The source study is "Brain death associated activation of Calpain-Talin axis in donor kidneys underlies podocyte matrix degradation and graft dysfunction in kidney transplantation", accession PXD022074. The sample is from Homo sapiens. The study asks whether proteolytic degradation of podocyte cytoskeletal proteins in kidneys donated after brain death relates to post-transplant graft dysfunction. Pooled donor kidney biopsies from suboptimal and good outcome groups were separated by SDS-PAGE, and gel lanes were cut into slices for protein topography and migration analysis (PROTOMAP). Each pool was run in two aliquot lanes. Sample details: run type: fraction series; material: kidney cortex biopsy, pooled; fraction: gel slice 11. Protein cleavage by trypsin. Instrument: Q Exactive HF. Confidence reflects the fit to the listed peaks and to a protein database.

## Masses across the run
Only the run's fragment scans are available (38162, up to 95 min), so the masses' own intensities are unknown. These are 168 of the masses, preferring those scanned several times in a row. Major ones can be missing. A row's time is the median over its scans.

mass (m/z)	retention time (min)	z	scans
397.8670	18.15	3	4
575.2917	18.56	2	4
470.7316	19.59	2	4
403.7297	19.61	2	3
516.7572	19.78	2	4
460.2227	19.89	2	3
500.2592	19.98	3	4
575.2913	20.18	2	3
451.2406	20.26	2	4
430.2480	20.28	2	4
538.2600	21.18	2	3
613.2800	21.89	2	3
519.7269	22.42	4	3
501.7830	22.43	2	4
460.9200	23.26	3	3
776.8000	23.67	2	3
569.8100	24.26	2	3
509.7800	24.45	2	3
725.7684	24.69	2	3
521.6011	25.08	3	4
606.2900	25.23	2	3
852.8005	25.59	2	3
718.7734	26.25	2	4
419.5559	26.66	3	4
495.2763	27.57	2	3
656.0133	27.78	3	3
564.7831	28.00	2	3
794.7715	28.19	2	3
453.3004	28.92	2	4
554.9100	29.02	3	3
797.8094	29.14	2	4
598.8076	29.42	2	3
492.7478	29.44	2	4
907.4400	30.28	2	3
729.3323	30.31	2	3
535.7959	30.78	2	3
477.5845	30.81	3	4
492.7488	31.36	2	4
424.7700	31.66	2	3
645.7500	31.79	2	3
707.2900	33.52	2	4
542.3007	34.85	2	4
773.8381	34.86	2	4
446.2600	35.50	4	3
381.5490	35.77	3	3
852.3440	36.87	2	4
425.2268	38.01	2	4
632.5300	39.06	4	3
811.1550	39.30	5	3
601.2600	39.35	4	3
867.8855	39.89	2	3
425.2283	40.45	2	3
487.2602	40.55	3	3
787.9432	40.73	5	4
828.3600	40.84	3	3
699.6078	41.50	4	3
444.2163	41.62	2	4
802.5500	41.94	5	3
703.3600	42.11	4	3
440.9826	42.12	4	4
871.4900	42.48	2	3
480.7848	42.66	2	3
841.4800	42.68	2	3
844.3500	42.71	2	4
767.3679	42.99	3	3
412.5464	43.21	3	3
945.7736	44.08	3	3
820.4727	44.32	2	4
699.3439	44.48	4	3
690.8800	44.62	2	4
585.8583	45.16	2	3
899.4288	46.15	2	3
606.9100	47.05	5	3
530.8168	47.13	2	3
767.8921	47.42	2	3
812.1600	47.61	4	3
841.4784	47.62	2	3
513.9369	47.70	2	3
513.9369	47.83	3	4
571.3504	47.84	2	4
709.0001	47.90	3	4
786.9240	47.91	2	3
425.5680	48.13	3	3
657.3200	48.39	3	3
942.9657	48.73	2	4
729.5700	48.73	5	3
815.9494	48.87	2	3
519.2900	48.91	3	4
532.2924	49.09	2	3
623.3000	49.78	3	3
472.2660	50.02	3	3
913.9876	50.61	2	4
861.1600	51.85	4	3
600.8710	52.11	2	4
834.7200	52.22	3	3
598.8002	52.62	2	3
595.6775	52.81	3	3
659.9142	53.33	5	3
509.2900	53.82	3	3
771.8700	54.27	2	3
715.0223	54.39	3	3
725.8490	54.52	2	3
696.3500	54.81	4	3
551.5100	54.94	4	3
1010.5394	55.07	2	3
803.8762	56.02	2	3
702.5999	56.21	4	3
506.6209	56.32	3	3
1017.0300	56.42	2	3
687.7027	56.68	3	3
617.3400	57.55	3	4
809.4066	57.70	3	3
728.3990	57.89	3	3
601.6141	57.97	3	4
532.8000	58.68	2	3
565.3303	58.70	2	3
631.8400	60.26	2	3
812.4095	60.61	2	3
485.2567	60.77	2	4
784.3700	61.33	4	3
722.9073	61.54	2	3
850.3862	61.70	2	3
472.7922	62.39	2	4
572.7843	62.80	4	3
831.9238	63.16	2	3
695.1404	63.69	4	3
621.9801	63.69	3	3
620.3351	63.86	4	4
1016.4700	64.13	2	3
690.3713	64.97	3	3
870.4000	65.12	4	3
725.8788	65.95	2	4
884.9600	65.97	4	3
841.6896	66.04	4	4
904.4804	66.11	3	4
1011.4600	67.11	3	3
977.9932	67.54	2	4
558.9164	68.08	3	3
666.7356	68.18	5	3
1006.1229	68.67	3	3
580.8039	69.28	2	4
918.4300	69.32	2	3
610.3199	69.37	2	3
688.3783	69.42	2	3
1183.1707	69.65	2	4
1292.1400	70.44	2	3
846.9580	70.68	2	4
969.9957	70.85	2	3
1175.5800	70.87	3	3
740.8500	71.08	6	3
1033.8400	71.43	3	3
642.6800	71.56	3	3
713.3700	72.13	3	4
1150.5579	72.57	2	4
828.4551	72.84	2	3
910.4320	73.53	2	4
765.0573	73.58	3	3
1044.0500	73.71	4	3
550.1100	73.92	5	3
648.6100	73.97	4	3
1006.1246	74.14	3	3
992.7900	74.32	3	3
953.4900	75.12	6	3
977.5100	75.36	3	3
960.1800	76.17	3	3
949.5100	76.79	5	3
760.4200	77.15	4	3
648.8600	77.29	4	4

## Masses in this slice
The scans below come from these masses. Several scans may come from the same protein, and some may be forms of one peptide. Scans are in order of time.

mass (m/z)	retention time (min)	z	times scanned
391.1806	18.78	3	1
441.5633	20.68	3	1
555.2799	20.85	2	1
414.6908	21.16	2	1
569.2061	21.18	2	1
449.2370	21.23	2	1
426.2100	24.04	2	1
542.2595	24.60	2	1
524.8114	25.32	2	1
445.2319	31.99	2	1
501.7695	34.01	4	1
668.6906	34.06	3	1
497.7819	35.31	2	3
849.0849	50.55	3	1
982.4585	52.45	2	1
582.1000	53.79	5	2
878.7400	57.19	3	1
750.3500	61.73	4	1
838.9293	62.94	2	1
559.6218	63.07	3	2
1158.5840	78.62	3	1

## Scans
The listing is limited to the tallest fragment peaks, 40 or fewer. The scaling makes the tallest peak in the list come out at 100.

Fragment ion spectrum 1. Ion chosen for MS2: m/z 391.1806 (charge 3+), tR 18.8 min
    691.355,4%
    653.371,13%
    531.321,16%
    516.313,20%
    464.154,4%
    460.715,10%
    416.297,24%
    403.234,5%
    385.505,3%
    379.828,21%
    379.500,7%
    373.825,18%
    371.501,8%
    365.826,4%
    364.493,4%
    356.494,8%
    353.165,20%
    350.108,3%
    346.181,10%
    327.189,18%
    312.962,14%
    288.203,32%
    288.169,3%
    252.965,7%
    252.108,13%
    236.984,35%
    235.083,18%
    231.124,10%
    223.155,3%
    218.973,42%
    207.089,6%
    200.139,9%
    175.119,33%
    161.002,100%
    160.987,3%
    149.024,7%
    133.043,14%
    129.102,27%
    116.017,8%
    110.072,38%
Best hit: NHDNC(cam)DKIR [very high, 99%]
Peak identities:
    691.355,4% "y5"
    653.371,13% "none"
    531.321,16% "y4"
    516.313,20% "none"
    464.154,4% "b4-NH3"
    460.715,10% "y7^2"
    416.297,24% "y3"
    403.234,5% "none"
    385.505,3% "prec-NH3^3"
    379.828,21% "none"
    379.500,7% "none"
    373.825,18% "none"
    371.501,8% "none"
    365.826,4% "none"
    364.493,4% "none"
    356.494,8% "none"
    353.165,20% "y8^3"
    350.108,3% "b3-NH3"
    346.181,10% "y5^2"
    327.189,18% "none"
    312.962,14% "none"
    288.203,32% "y2"
    288.169,3% "none"
    252.965,7% "none"
    252.108,13% "b2"
    236.984,35% "none"
    235.083,18% "b2-NH3"
    231.124,10% "none"
    223.155,3% "none"
    218.973,42% "none"
    207.089,6% "none"
    200.139,9% "y3-NH3^2"
    175.119,33% "y1"
    161.002,100% "none"
    160.987,3% "none"
    149.024,7% "none"
    133.043,14% "immonium C(cam)"
    129.102,27% "none"
    116.017,8% "none"
    110.072,38% "immonium H"

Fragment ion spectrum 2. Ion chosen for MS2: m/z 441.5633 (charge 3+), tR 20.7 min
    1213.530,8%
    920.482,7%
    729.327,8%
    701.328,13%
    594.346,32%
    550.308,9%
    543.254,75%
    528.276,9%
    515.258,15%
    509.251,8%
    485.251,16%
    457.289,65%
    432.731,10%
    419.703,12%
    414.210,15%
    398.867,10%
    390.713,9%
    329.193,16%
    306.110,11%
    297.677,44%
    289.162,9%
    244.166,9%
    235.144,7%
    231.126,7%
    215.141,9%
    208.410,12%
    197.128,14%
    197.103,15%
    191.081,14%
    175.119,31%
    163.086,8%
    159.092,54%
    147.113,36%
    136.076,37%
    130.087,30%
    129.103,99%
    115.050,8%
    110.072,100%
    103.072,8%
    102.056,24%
Best hit: GRAEEWHGRPK [very high, 99%]
Peak identities:
    1213.530,8% "none"
    920.482,7% "none"
    729.327,8% "b6"
    701.328,13% "none"
    594.346,32% "y5"
    550.308,9% "none"
    543.254,75% "b5"
    528.276,9% "none"
    515.258,15% "a5"
    509.251,8% "none"
    485.251,16% "none"
    457.289,65% "y4"
    432.731,10% "none"
    419.703,12% "none"
    414.210,15% "b4"
    398.867,10% "none"
    390.713,9% "y6^2"
    329.193,16% "none"
    306.110,11% "none"
    297.677,44% "y5^2"
    289.162,9% "y5-NH3^2"
    244.166,9% "y2"
    235.144,7% "none"
    231.126,7% "none"
    215.141,9% "none"
    208.410,12% "none"
    197.128,14% "none"
    197.103,15% "b2-NH3"
    191.081,14% "none"
    175.119,31% "none"
    163.086,8% "none"
    159.092,54% "immonium W"
    147.113,36% "y1"
    136.076,37% "none"
    130.087,30% "y1-NH3"
    129.103,99% "y1-H2O"
    115.050,8% "none"
    110.072,100% "immonium H"
    103.072,8% "none"
    102.056,24% "immonium E"

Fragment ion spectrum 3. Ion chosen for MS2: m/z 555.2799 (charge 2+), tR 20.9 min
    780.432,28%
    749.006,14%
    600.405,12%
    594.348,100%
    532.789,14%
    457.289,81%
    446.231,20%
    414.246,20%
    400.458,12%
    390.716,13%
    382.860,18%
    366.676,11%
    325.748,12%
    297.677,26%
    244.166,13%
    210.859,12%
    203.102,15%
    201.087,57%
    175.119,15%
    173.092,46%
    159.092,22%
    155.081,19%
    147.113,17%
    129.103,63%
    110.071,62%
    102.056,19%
Compared with scan 2, the neutral mass is about 213.12 Da lighter. Recurring here: scan 2's y1, y2, y4, y5, y5^2 and y6^2. Moved by the same mass: scan 2's b4 to 201.087 (b2 here).
Best hit: AEEWHGRPK [very high, 99%]
Peak identities:
    780.432,28% "y6"
    749.006,14% "none"
    600.405,12% "none"
    594.348,100% "y5"
    532.789,14% "none"
    457.289,81% "y4"
    446.231,20% "y7-H2O^2"
    414.246,20% "none"
    400.458,12% "none"
    390.716,13% "y6^2"
    382.860,18% "none"
    366.676,11% "none"
    325.748,12% "none"
    297.677,26% "y5^2"
    244.166,13% "y2"
    210.859,12% "none"
    203.102,15% "none"
    201.087,57% "b2"
    175.119,15% "none"
    173.092,46% "a2"
    159.092,22% "immonium W"
    155.081,19% "none"
    147.113,17% "y1"
    129.103,63% "y1-H2O"
    110.071,62% "immonium H"
    102.056,19% "immonium E"

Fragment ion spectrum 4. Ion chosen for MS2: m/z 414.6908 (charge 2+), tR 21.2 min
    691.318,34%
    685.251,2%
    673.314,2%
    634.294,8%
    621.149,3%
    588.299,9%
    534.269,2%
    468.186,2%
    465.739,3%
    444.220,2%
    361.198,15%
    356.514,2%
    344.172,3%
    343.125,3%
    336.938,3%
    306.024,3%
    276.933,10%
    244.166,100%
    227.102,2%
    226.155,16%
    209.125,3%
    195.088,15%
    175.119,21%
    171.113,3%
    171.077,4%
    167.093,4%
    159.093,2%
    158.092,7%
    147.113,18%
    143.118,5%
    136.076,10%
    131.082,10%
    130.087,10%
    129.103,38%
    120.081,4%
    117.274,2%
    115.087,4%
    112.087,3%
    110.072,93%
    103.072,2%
Best hit: HGSGEWR [high, 90%]
Peak identities:
    691.318,34% "y6"
    685.251,2% "none"
    673.314,2% "none"
    634.294,8% "y5"
    621.149,3% "none"
    588.299,9% "none"
    534.269,2% "none"
    468.186,2% "b5"
    465.739,3% "none"
    444.220,2% "none"
    361.198,15% "y2"
    356.514,2% "none"
    344.172,3% "y2-NH3"
    343.125,3% "none"
    336.938,3% "none"
    306.024,3% "none"
    276.933,10% "none"
    244.166,100% "none"
    227.102,2% "none"
    226.155,16% "none"
    209.125,3% "none"
    195.088,15% "b2"
    175.119,21% "y1"
    171.113,3% "none"
    171.077,4% "none"
    167.093,4% "a2"
    159.093,2% "immonium W"
    158.092,7% "y1-NH3"
    147.113,18% "none"
    143.118,5% "none"
    136.076,10% "none"
    131.082,10% "none"
    130.087,10% "none"
    129.103,38% "none"
    120.081,4% "none"
    117.274,2% "none"
    115.087,4% "none"
    112.087,3% "immonium R-NH3"
    110.072,93% "immonium H"
    103.072,2% "none"

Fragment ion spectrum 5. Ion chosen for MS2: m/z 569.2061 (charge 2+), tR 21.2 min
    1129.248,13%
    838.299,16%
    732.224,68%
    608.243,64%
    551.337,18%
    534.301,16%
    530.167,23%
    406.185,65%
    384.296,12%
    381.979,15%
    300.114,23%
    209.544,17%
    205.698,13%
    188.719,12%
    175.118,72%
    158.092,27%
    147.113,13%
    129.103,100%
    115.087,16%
Best hit: C(pyrocam)RDDSDC(cam)AR [moderate, 75%]
Peak identities:
    1129.248,13% "none"
    838.299,16% "y7"
    732.224,68% "b6"
    608.243,64% "y5"
    551.337,18% "none"
    534.301,16% "none"
    530.167,23% "b4"
    406.185,65% "y3"
    384.296,12% "none"
    381.979,15% "none"
    300.114,23% "b2"
    209.544,17% "none"
    205.698,13% "none"
    188.719,12% "none"
    175.118,72% "y1"
    158.092,27% "y1-NH3"
    147.113,13% "none"
    129.103,100% "none"
    115.087,16% "none"

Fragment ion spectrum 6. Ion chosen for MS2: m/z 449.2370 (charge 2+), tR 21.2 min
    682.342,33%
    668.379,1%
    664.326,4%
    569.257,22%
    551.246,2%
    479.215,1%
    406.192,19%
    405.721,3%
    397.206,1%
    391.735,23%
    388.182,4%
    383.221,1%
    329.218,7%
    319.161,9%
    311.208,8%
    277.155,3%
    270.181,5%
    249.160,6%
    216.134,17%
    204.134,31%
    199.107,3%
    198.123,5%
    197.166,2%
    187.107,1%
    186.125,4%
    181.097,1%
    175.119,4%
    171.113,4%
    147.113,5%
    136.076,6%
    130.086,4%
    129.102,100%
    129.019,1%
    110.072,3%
Best hit: SKLYSDGK [very high, 99%]
Peak identities:
    682.342,33% "y6"
    668.379,1% "none"
    664.326,4% "y6-H2O"
    569.257,22% "y5"
    551.246,2% "y5-H2O"
    479.215,1% "int LYSD"
    406.192,19% "y4"
    405.721,3% "y7^2"
    397.206,1% "y7-NH3^2"
    391.735,23% "none"
    388.182,4% "y4-H2O"
    383.221,1% "none"
    329.218,7% "b3"
    319.161,9% "y3"
    311.208,8% "b3-H2O"
    277.155,3% "int LY"
    270.181,5% "none"
    249.160,6% "int LY-CO"
    216.134,17% "b2"
    204.134,31% "y2"
    199.107,3% "b2-NH3"
    198.123,5% "b2-H2O"
    197.166,2% "none"
    187.107,1% "y2-NH3"
    186.125,4% "y2-H2O"
    181.097,1% "none"
    175.119,4% "none"
    171.113,4% "none"
    147.113,5% "y1"
    136.076,6% "immonium Y"
    130.086,4% "y1-NH3"
    129.102,100% "y1-H2O"
    129.019,1% "none"
    110.072,3% "none"

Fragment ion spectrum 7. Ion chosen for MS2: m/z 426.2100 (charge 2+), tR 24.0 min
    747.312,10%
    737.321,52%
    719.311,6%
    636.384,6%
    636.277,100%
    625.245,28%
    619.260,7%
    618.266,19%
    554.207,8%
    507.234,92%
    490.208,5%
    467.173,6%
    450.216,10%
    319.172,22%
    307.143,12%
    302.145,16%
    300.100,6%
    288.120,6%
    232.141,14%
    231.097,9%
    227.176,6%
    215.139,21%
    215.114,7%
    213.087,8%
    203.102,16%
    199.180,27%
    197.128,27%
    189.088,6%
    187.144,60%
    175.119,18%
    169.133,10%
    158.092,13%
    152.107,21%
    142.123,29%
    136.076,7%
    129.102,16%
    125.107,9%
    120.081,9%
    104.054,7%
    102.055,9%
Best hit: LTEGMSGR selected as M+1 [high, 90%]
Peak identities:
    747.312,10% "none"
    737.321,52% "y7"
    719.311,6% "y7-H2O"
    636.384,6% "none"
    636.277,100% "y6"
    625.245,28% "none"
    619.260,7% "none"
    618.266,19% "y6-H2O"
    554.207,8% "none"
    507.234,92% "y5"
    490.208,5% "y5-NH3"
    467.173,6% "none"
    450.216,10% "y4"
    319.172,22% "y3"
    307.143,12% "none"
    302.145,16% "y3-NH3"
    300.100,6% "none"
    288.120,6% "int TEG"
    232.141,14% "y2"
    231.097,9% "int TE"
    227.176,6% "none"
    215.139,21% "b2"
    215.114,7% "y2-NH3"
    213.087,8% "int TE-H2O"
    203.102,16% "int TE-CO"
    199.180,27% "none"
    197.128,27% "b2-H2O"
    189.088,6% "none"
    187.144,60% "a2"
    175.119,18% "y1"
    169.133,10% "none"
    158.092,13% "y1-NH3"
    152.107,21% "none"
    142.123,29% "none"
    136.076,7% "none"
    129.102,16% "none"
    125.107,9% "none"
    120.081,9% "none"
    104.054,7% "immonium M"
    102.055,9% "immonium E"

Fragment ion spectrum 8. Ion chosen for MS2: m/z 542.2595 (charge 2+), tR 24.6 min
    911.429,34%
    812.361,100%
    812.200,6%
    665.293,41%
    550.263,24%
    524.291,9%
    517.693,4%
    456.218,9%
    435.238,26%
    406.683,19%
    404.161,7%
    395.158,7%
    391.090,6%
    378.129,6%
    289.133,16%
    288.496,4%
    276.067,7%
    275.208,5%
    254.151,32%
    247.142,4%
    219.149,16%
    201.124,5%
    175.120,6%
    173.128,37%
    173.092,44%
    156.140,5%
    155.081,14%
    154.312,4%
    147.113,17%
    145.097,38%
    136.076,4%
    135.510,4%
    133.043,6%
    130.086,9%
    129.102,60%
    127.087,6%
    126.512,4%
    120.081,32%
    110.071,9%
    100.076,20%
Best hit: ATVFDDC(cam)KK [very high, 99%]
Peak identities:
    911.429,34% "y7"
    812.361,100% "y6"
    812.200,6% "none"
    665.293,41% "y5"
    550.263,24% "y4"
    524.291,9% "none"
    517.693,4% "none"
    456.218,9% "y7^2"
    435.238,26% "y3"
    406.683,19% "y6^2"
    404.161,7% "int DC(cam)K"
    395.158,7% "none"
    391.090,6% "int DDC(cam)"
    378.129,6% "int FDD"
    289.133,16% "int C(cam)K"
    288.496,4% "none"
    276.067,7% "int DC(cam)"
    275.208,5% "y2"
    254.151,32% "b3-H2O"
    247.142,4% "int VF"
    219.149,16% "int VF-CO"
    201.124,5% "int TV"
    175.120,6% "none"
    173.128,37% "int TV-CO"
    173.092,44% "b2"
    156.140,5% "none"
    155.081,14% "b2-H2O"
    154.312,4% "none"
    147.113,17% "y1"
    145.097,38% "a2"
    136.076,4% "none"
    135.510,4% "none"
    133.043,6% "immonium C(cam)"
    130.086,9% "y1-NH3"
    129.102,60% "y1-H2O"
    127.087,6% "none"
    126.512,4% "none"
    120.081,32% "immonium F"
    110.071,9% "none"
    100.076,20% "none"

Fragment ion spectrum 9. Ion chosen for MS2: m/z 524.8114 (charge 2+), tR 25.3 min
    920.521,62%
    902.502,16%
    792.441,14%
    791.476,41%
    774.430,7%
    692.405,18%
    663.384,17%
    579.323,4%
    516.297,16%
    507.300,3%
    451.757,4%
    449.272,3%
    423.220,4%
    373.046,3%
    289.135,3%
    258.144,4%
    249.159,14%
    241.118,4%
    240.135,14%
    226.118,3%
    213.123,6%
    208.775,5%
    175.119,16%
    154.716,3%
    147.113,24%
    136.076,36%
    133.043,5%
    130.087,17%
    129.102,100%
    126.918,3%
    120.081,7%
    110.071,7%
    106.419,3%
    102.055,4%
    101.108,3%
Best hit: KEVIRFEK [very high, 99%]
Peak identities:
    920.521,62% "y7"
    902.502,16% "b7"
    792.441,14% "none"
    791.476,41% "y6"
    774.430,7% "none"
    692.405,18% "y5"
    663.384,17% "none"
    579.323,4% "y4"
    516.297,16% "prec-NH3^2"
    507.300,3% "none"
    451.757,4% "b7^2"
    449.272,3% "none"
    423.220,4% "y3"
    373.046,3% "none"
    289.135,3% "none"
    258.144,4% "b2"
    249.159,14% "none"
    241.118,4% "b2-NH3"
    240.135,14% "b2-H2O"
    226.118,3% "none"
    213.123,6% "none"
    208.775,5% "none"
    175.119,16% "none"
    154.716,3% "none"
    147.113,24% "y1"
    136.076,36% "none"
    133.043,5% "none"
    130.087,17% "y1-NH3"
    129.102,100% "y1-H2O"
    126.918,3% "none"
    120.081,7% "immonium F"
    110.071,7% "none"
    106.419,3% "none"
    102.055,4% "immonium E"
    101.108,3% "a1"

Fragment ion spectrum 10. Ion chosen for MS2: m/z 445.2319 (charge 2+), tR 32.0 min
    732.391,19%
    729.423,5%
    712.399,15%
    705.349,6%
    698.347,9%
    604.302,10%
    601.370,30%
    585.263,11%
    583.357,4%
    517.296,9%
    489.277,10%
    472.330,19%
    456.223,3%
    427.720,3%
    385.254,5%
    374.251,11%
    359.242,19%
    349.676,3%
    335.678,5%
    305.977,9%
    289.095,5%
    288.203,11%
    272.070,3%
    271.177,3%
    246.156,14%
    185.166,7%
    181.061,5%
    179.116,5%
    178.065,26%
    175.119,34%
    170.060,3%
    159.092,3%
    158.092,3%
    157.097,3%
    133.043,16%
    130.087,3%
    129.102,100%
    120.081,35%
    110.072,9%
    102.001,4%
Best hit: C(cam)QELALR [very high, 99%]
Peak identities:
    732.391,19% "none"
    729.423,5% "y6"
    712.399,15% "y6-NH3"
    705.349,6% "none"
    698.347,9% "none"
    604.302,10% "none"
    601.370,30% "y5"
    585.263,11% "none"
    583.357,4% "y5-H2O"
    517.296,9% "none"
    489.277,10% "none"
    472.330,19% "y4"
    456.223,3% "none"
    427.720,3% "none"
    385.254,5% "none"
    374.251,11% "none"
    359.242,19% "y3"
    349.676,3% "none"
    335.678,5% "none"
    305.977,9% "none"
    289.095,5% "b2"
    288.203,11% "y2"
    272.070,3% "b2-NH3"
    271.177,3% "y2-NH3"
    246.156,14% "none"
    185.166,7% "none"
    181.061,5% "none"
    179.116,5% "none"
    178.065,26% "none"
    175.119,34% "y1"
    170.060,3% "none"
    159.092,3% "none"
    158.092,3% "y1-NH3"
    157.097,3% "none"
    133.043,16% "a1"
    130.087,3% "none"
    129.102,100% "none"
    120.081,35% "none"
    110.072,9% "none"
    102.001,4% "none"

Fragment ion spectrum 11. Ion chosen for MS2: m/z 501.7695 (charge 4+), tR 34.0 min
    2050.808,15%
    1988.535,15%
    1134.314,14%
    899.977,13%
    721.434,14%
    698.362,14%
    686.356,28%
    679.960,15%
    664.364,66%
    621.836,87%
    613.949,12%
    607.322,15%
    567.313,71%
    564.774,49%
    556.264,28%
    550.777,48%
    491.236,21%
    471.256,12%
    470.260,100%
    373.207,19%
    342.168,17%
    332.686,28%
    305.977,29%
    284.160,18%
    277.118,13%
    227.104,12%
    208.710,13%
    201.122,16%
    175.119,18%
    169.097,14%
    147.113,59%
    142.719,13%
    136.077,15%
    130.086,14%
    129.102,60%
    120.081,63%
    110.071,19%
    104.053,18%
Best hit: LSEKHSQNGFIVPPPPEK [high, 90%]
Peak identities:
    2050.808,15% "none"
    1988.535,15% "none"
    1134.314,14% "none"
    899.977,13% "none"
    721.434,14% "none"
    698.362,14% "none"
    686.356,28% "none"
    679.960,15% "none"
    664.364,66% "y6"
    621.836,87% "none"
    613.949,12% "none"
    607.322,15% "none"
    567.313,71% "y5"
    564.774,49% "b10^2"
    556.264,28% "b10-NH3^2"
    550.777,48% "none"
    491.236,21% "b9^2"
    471.256,12% "none"
    470.260,100% "y4"
    373.207,19% "y3"
    342.168,17% "none"
    332.686,28% "y6^2"
    305.977,29% "none"
    284.160,18% "y5^2"
    277.118,13% "none"
    227.104,12% "int PE"
    208.710,13% "none"
    201.122,16% "b2"
    175.119,18% "none"
    169.097,14% "none"
    147.113,59% "y1"
    142.719,13% "none"
    136.077,15% "none"
    130.086,14% "y1-NH3"
    129.102,60% "y1-H2O"
    120.081,63% "immonium F"
    110.071,19% "immonium H"
    104.053,18% "none"

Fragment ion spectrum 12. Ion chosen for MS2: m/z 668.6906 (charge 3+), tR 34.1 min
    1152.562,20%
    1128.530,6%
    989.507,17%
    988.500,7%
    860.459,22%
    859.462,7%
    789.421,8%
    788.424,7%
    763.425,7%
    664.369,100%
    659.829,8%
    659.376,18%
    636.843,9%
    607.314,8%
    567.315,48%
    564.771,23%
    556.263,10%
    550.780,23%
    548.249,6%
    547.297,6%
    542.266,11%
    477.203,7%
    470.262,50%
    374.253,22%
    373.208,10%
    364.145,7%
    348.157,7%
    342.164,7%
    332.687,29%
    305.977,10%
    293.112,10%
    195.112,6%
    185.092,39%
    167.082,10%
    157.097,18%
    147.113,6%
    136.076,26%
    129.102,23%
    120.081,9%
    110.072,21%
Same neutral mass as scan 11, at another charge and at about the same time. Shared peaks include that scan's b10^2, y1, y3, y4, y5, y6 and y6^2.
Best hit: LSEKHSQNGFIVPPPPEK [high, 90%]
Peak identities:
    1152.562,20% "none"
    1128.530,6% "b10"
    989.507,17% "none"
    988.500,7% "none"
    860.459,22% "none"
    859.462,7% "none"
    789.421,8% "none"
    788.424,7% "none"
    763.425,7% "y7"
    664.369,100% "y6"
    659.829,8% "none"
    659.376,18% "none"
    636.843,9% "none"
    607.314,8% "none"
    567.315,48% "y5"
    564.771,23% "b10^2"
    556.263,10% "b10-NH3^2"
    550.780,23% "none"
    548.249,6% "none"
    547.297,6% "none"
    542.266,11% "none"
    477.203,7% "none"
    470.262,50% "y4"
    374.253,22% "none"
    373.208,10% "y3"
    364.145,7% "none"
    348.157,7% "none"
    342.164,7% "none"
    332.687,29% "y6^2"
    305.977,10% "none"
    293.112,10% "none"
    195.112,6% "int PP"
    185.092,39% "none"
    167.082,10% "none"
    157.097,18% "none"
    147.113,6% "y1"
    136.076,26% "none"
    129.102,23% "y1-H2O"
    120.081,9% "immonium F"
    110.072,21% "immonium H"

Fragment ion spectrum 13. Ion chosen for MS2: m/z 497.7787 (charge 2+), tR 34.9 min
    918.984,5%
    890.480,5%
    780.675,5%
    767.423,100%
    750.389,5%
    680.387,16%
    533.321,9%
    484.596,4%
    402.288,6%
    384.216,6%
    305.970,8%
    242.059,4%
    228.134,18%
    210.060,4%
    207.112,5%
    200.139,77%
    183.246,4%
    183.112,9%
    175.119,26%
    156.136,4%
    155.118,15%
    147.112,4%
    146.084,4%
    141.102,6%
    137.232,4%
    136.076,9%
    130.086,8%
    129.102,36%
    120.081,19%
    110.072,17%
Best hit: NISFMVKR [very high, 99%]
Peak identities:
    918.984,5% "none"
    890.480,5% "none"
    780.675,5% "none"
    767.423,100% "y6"
    750.389,5% "y6-NH3"
    680.387,16% "y5"
    533.321,9% "y4"
    484.596,4% "none"
    402.288,6% "y3"
    384.216,6% "y6^2"
    305.970,8% "none"
    242.059,4% "none"
    228.134,18% "b2"
    210.060,4% "none"
    207.112,5% "none"
    200.139,77% "a2"
    183.246,4% "none"
    183.112,9% "none"
    175.119,26% "y1"
    156.136,4% "none"
    155.118,15% "none"
    147.112,4% "none"
    146.084,4% "none"
    141.102,6% "none"
    137.232,4% "none"
    136.076,9% "none"
    130.086,8% "none"
    129.102,36% "none"
    120.081,19% "immonium F"
    110.072,17% "none"

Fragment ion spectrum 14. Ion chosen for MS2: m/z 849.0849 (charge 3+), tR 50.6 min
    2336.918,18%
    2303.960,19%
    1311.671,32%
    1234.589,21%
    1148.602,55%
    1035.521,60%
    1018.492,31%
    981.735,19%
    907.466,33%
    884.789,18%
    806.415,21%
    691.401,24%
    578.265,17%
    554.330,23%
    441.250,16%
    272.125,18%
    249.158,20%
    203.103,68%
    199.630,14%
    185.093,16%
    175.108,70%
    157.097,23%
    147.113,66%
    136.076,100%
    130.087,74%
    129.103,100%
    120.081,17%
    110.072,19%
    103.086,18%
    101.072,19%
Best hit: TTSAEKNTC(cam)QLYIQTDHLFFK [very high, 99%]
Peak identities:
    2336.918,18% "none"
    2303.960,19% "none"
    1311.671,32% "y10"
    1234.589,21% "b11"
    1148.602,55% "y9"
    1035.521,60% "y8"
    1018.492,31% "y8-NH3"
    981.735,19% "none"
    907.466,33% "y7"
    884.789,18% "none"
    806.415,21% "y6"
    691.401,24% "y5"
    578.265,17% "none"
    554.330,23% "y4"
    441.250,16% "y3"
    272.125,18% "b3-H2O"
    249.158,20% "none"
    203.103,68% "b2"
    199.630,14% "none"
    185.093,16% "b2-H2O"
    175.108,70% "a2"
    157.097,23% "none"
    147.113,66% "y1"
    136.076,100% "immonium Y"
    130.087,74% "y1-NH3"
    129.103,100% "y1-H2O"
    120.081,17% "immonium F"
    110.072,19% "immonium H"
    103.086,18% "none"
    101.072,19% "immonium Q"

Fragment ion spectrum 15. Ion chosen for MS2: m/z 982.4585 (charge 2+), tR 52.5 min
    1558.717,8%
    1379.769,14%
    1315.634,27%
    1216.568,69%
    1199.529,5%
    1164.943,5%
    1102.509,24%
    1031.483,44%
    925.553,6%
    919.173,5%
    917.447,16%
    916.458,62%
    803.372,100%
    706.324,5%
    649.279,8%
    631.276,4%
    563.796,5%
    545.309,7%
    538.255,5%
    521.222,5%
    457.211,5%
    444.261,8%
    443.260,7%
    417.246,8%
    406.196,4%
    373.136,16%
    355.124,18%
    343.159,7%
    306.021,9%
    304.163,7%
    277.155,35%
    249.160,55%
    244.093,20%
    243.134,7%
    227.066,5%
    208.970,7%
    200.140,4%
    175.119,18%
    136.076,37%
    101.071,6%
Best hit: YLEDQVNADLPC(cam)EIER [very high, 99%]
Peak identities:
    1558.717,8% "y13"
    1379.769,14% "none"
    1315.634,27% "y11"
    1216.568,69% "y10"
    1199.529,5% "y10-NH3"
    1164.943,5% "none"
    1102.509,24% "y9"
    1031.483,44% "y8"
    925.553,6% "none"
    919.173,5% "none"
    917.447,16% "none"
    916.458,62% "y7"
    803.372,100% "y6"
    706.324,5% "y5"
    649.279,8% "b5"
    631.276,4% "b5-H2O"
    563.796,5% "none"
    545.309,7% "none"
    538.255,5% "none"
    521.222,5% "b4"
    457.211,5% "none"
    444.261,8% "none"
    443.260,7% "none"
    417.246,8% "y3"
    406.196,4% "b3"
    373.136,16% "int EDQ"
    355.124,18% "int EDQ-H2O"
    343.159,7% "int DQV"
    306.021,9% "none"
    304.163,7% "y2"
    277.155,35% "b2"
    249.160,55% "a2"
    244.093,20% "int DQ"
    243.134,7% "int LE"
    227.066,5% "none"
    208.970,7% "none"
    200.140,4% "none"
    175.119,18% "y1"
    136.076,37% "immonium Y"
    101.071,6% "immonium Q"

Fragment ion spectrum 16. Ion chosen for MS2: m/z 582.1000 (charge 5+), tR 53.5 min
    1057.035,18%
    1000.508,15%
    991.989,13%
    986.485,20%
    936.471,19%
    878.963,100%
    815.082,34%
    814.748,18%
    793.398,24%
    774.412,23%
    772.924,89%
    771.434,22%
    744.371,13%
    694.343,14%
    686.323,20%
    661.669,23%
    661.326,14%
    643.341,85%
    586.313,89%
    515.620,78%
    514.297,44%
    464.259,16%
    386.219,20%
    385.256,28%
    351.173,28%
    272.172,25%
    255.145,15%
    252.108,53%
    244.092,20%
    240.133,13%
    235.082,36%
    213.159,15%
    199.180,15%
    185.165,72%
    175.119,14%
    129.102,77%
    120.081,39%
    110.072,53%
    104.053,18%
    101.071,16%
Best hit: IVNHPTMLQDPDVREFLEKEELPR selected as M+1 [high, 85%]
Peak identities:
    1057.035,18% "y17^2"
    1000.508,15% "y16^2"
    991.989,13% "y16-NH3^2"
    986.485,20% "none"
    936.471,19% "y15^2"
    878.963,100% "y14^2"
    815.082,34% "y20^3 13C"
    814.748,18% "y20^3"
    793.398,24% "b7"
    774.412,23% "none"
    772.924,89% "y12^2"
    771.434,22% "y6"
    744.371,13% "int PDVREF"
    694.343,14% "none"
    686.323,20% "none"
    661.669,23% "none"
    661.326,14% "none"
    643.341,85% "y5"
    586.313,89% "y14^3"
    515.620,78% "y12^3"
    514.297,44% "y4"
    464.259,16% "b4"
    386.219,20% "y6^2"
    385.256,28% "y3"
    351.173,28% "none"
    272.172,25% "y2"
    255.145,15% "y2-NH3"
    252.108,53% "int NH"
    244.092,20% "int QD"
    240.133,13% "none"
    235.082,36% "none"
    213.159,15% "b2"
    199.180,15% "none"
    185.165,72% "a2"
    175.119,14% "y1"
    129.102,77% "none"
    120.081,39% "immonium F"
    110.072,53% "immonium H"
    104.053,18% "immonium M"
    101.071,16% "immonium Q"

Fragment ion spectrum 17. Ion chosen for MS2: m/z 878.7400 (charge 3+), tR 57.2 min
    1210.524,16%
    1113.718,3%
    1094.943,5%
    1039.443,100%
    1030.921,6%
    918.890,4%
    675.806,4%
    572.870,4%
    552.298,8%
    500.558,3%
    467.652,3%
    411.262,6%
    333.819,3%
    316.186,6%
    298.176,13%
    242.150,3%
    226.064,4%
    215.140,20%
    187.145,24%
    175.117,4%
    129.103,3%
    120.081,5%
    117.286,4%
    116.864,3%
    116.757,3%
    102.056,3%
Best hit: TITLQPGSPC(cam)NDFRGYC(cam)DVFMR [high, 90%]
Peak identities:
    1210.524,16% "y20^2"
    1113.718,3% "none"
    1094.943,5% "y18-NH3^2"
    1039.443,100% "y17^2"
    1030.921,6% "y17-NH3^2"
    918.890,4% "y14^2"
    675.806,4% "y10^2"
    572.870,4% "none"
    552.298,8% "y4"
    500.558,3% "none"
    467.652,3% "none"
    411.262,6% "b4-H2O"
    333.819,3% "none"
    316.186,6% "b3"
    298.176,13% "b3-H2O"
    242.150,3% "int LQ"
    226.064,4% "none"
    215.140,20% "b2"
    187.145,24% "a2"
    175.117,4% "y1"
    129.103,3% "none"
    120.081,5% "immonium F"
    117.286,4% "none"
    116.864,3% "none"
    116.757,3% "none"
    102.056,3% "none"

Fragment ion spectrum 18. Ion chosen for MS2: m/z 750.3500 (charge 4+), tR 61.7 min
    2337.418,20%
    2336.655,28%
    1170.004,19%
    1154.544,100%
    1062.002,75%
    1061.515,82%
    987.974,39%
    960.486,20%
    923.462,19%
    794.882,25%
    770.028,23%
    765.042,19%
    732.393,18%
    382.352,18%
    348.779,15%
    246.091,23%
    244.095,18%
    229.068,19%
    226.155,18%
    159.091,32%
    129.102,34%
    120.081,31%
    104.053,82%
Best hit: MNESDIWFEEKLQEVEC(cam)EEQRLR selected as M+1 [high, 90%]
Peak identities:
    2337.418,20% "none"
    2336.655,28% "none"
    1170.004,19% "none"
    1154.544,100% "y17^2"
    1062.002,75% "none"
    1061.515,82% "y16^2"
    987.974,39% "y15^2"
    960.486,20% "none"
    923.462,19% "y14^2"
    794.882,25% "y12^2"
    770.028,23% "y17^3"
    765.042,19% "none"
    732.393,18% "none"
    382.352,18% "none"
    348.779,15% "none"
    246.091,23% "b2"
    244.095,18% "none"
    229.068,19% "b2-NH3"
    226.155,18% "none"
    159.091,32% "immonium W"
    129.102,34% "none"
    120.081,31% "immonium F"
    104.053,82% "immonium M"

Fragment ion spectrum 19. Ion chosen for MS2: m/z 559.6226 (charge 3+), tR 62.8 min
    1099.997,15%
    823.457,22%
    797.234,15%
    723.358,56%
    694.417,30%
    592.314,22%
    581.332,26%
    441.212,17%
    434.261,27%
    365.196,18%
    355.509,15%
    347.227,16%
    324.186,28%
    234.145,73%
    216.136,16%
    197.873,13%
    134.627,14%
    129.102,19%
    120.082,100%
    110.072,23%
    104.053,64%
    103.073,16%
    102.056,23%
Best hit: GLGHINMMELFSISK [very high, 99%]
Peak identities:
    1099.997,15% "none"
    823.457,22% "y7"
    797.234,15% "none"
    723.358,56% "b7"
    694.417,30% "y6"
    592.314,22% "b6"
    581.332,26% "y5"
    441.212,17% "none"
    434.261,27% "y4"
    365.196,18% "b4"
    355.509,15% "none"
    347.227,16% "y3"
    324.186,28% "none"
    234.145,73% "y2"
    216.136,16% "y2-H2O"
    197.873,13% "none"
    134.627,14% "none"
    129.102,19% "y1-H2O"
    120.082,100% "immonium F"
    110.072,23% "immonium H"
    104.053,64% "immonium M"
    103.073,16% "none"
    102.056,23% "immonium E"

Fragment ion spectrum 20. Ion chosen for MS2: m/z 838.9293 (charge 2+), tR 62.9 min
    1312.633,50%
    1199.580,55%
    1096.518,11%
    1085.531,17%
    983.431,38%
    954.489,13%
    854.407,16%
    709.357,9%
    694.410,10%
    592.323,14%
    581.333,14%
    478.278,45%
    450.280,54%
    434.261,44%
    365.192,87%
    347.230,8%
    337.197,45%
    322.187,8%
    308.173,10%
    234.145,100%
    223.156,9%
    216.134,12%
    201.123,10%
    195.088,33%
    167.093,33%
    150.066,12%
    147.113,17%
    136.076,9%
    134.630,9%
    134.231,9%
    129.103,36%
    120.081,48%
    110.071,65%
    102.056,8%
The same neutral mass as scan 19, at another charge and at about the same time. Shared peaks include scan 19's b4, b6, y2, y3, y4, y5 and y6.
Best hit: GLGHINMMELFSISK [very high, 99%]
Peak identities:
    1312.633,50% "b12-H2O"
    1199.580,55% "y10"
    1096.518,11% "b10"
    1085.531,17% "y9"
    983.431,38% "b9"
    954.489,13% "y8"
    854.407,16% "b8"
    709.357,9% "none"
    694.410,10% "y6"
    592.323,14% "b6"
    581.333,14% "y5"
    478.278,45% "b5"
    450.280,54% "a5"
    434.261,44% "y4"
    365.192,87% "b4"
    347.230,8% "y3"
    337.197,45% "a4"
    322.187,8% "none"
    308.173,10% "int LGH"
    234.145,100% "y2"
    223.156,9% "none"
    216.134,12% "y2-H2O"
    201.123,10% "int SI"
    195.088,33% "int GH"
    167.093,33% "int GH-CO"
    150.066,12% "none"
    147.113,17% "y1"
    136.076,9% "none"
    134.630,9% "none"
    134.231,9% "none"
    129.103,36% "y1-H2O"
    120.081,48% "immonium F"
    110.071,65% "immonium H"
    102.056,8% "immonium E"

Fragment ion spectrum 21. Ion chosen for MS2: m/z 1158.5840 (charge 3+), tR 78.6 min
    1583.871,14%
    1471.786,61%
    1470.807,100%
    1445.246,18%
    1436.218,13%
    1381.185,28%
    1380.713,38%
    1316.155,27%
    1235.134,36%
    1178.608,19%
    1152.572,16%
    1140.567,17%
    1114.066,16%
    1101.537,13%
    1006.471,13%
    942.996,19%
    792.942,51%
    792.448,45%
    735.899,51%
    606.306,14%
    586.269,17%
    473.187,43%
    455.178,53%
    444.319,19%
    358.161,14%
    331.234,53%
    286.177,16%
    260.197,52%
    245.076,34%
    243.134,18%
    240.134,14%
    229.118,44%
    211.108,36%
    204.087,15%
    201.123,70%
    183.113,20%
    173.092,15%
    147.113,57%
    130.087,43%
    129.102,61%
Best hit: EVEDIEKYLEDQVNADLPC(cam)EIEREILALK [high, 90%]
Peak identities:
    1583.871,14% "y13"
    1471.786,61% "none"
    1470.807,100% "y12"
    1445.246,18% "none"
    1436.218,13% "y24-NH3^2"
    1381.185,28% "none"
    1380.713,38% "none"
    1316.155,27% "y22^2"
    1235.134,36% "none"
    1178.608,19% "none"
    1152.572,16% "prec-H2O^3"
    1140.567,17% "none"
    1114.066,16% "none"
    1101.537,13% "b9-H2O"
    1006.471,13% "b8"
    942.996,19% "none"
    792.942,51% "none"
    792.448,45% "y13^2"
    735.899,51% "y12^2"
    606.306,14% "none"
    586.269,17% "b5"
    473.187,43% "b4"
    455.178,53% "b4-H2O"
    444.319,19% "y4"
    358.161,14% "b3"
    331.234,53% "y3"
    286.177,16% "none"
    260.197,52% "y2"
    245.076,34% "int ED"
    243.134,18% "int IE"
    240.134,14% "none"
    229.118,44% "b2"
    211.108,36% "b2-H2O"
    204.087,15% "none"
    201.123,70% "a2"
    183.113,20% "none"
    173.092,15% "none"
    147.113,57% "y1"
    130.087,43% "y1-NH3"
    129.102,61% "y1-H2O"

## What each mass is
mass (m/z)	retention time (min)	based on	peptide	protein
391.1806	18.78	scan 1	NHDNC(cam)DKIR	STXBP3
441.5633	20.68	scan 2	GRAEEWHGRPK	IRF2BP1
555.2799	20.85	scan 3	AEEWHGRPK	IRF2BP1
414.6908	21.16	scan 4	HGSGEWR	IRF2BP1
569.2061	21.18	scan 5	C(pyrocam)RDDSDC(cam)AR (uncertain)	ADAM10, if the peptide is right
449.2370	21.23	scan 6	SKLYSDGK	ADAM10
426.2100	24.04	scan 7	LTEGMSGR selected as M+1	-
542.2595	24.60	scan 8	ATVFDDC(cam)KK	STXBP3
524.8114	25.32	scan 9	KEVIRFEK	SNX1
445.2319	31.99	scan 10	C(cam)QELALR	YAP1
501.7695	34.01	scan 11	LSEKHSQNGFIVPPPPEK	SNX1
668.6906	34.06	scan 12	LSEKHSQNGFIVPPPPEK	SNX1
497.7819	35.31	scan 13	NISFMVKR	ADAM10
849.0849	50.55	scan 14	TTSAEKNTC(cam)QLYIQTDHLFFK	ADAM10
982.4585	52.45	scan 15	YLEDQVNADLPC(cam)EIER	PCK1
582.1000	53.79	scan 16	IVNHPTMLQDPDVREFLEKEELPR selected as M+1	SNX1
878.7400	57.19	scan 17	TITLQPGSPC(cam)NDFRGYC(cam)DVFMR	ADAM10
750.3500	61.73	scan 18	MNESDIWFEEKLQEVEC(cam)EEQRLR selected as M+1	SNX1
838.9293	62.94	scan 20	GLGHINMMELFSISK	PCK1
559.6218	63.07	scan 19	GLGHINMMELFSISK	PCK1
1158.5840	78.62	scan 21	EVEDIEKYLEDQVNADLPC(cam)EIEREILALK	PCK1

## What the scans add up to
- Scans 1 and 8: 2 peptides of Syntaxin-binding protein 3 (STXBP3, O00186). These scans cover residues 20-28 and 398-406 of its 592 residues.
- Scans 2, 3 and 4: 3 peptides of Interferon regulatory factor 2-binding protein 1 (IRF2BP1, Q8IU81). These scans cover residues 217-227 and 322-328 of its 584 residues.
- Scans 6, 13, 14 and 17: 4 peptides of Disintegrin and metalloproteinase domain-containing protein 10 (ADAM10, O14672). These scans cover residues 214-234, 267-274, 347-354 and 623-644 of its 748 residues. Scan 5 may belong here too.
- Scans 9, 11, 12, 16 and 18: 4 peptides of Sorting nexin-1 (SNX1, Q13596). These scans cover residues 197-214, 249-272, 302-324 and 476-483 of its 522 residues.
- Scans 15, 19, 20 and 21: 3 peptides of Phosphoenolpyruvate carboxykinase, cytosolic [GTP] (PCK1, P35558). These scans cover residues 568-582 and 588-616 of its 622 residues.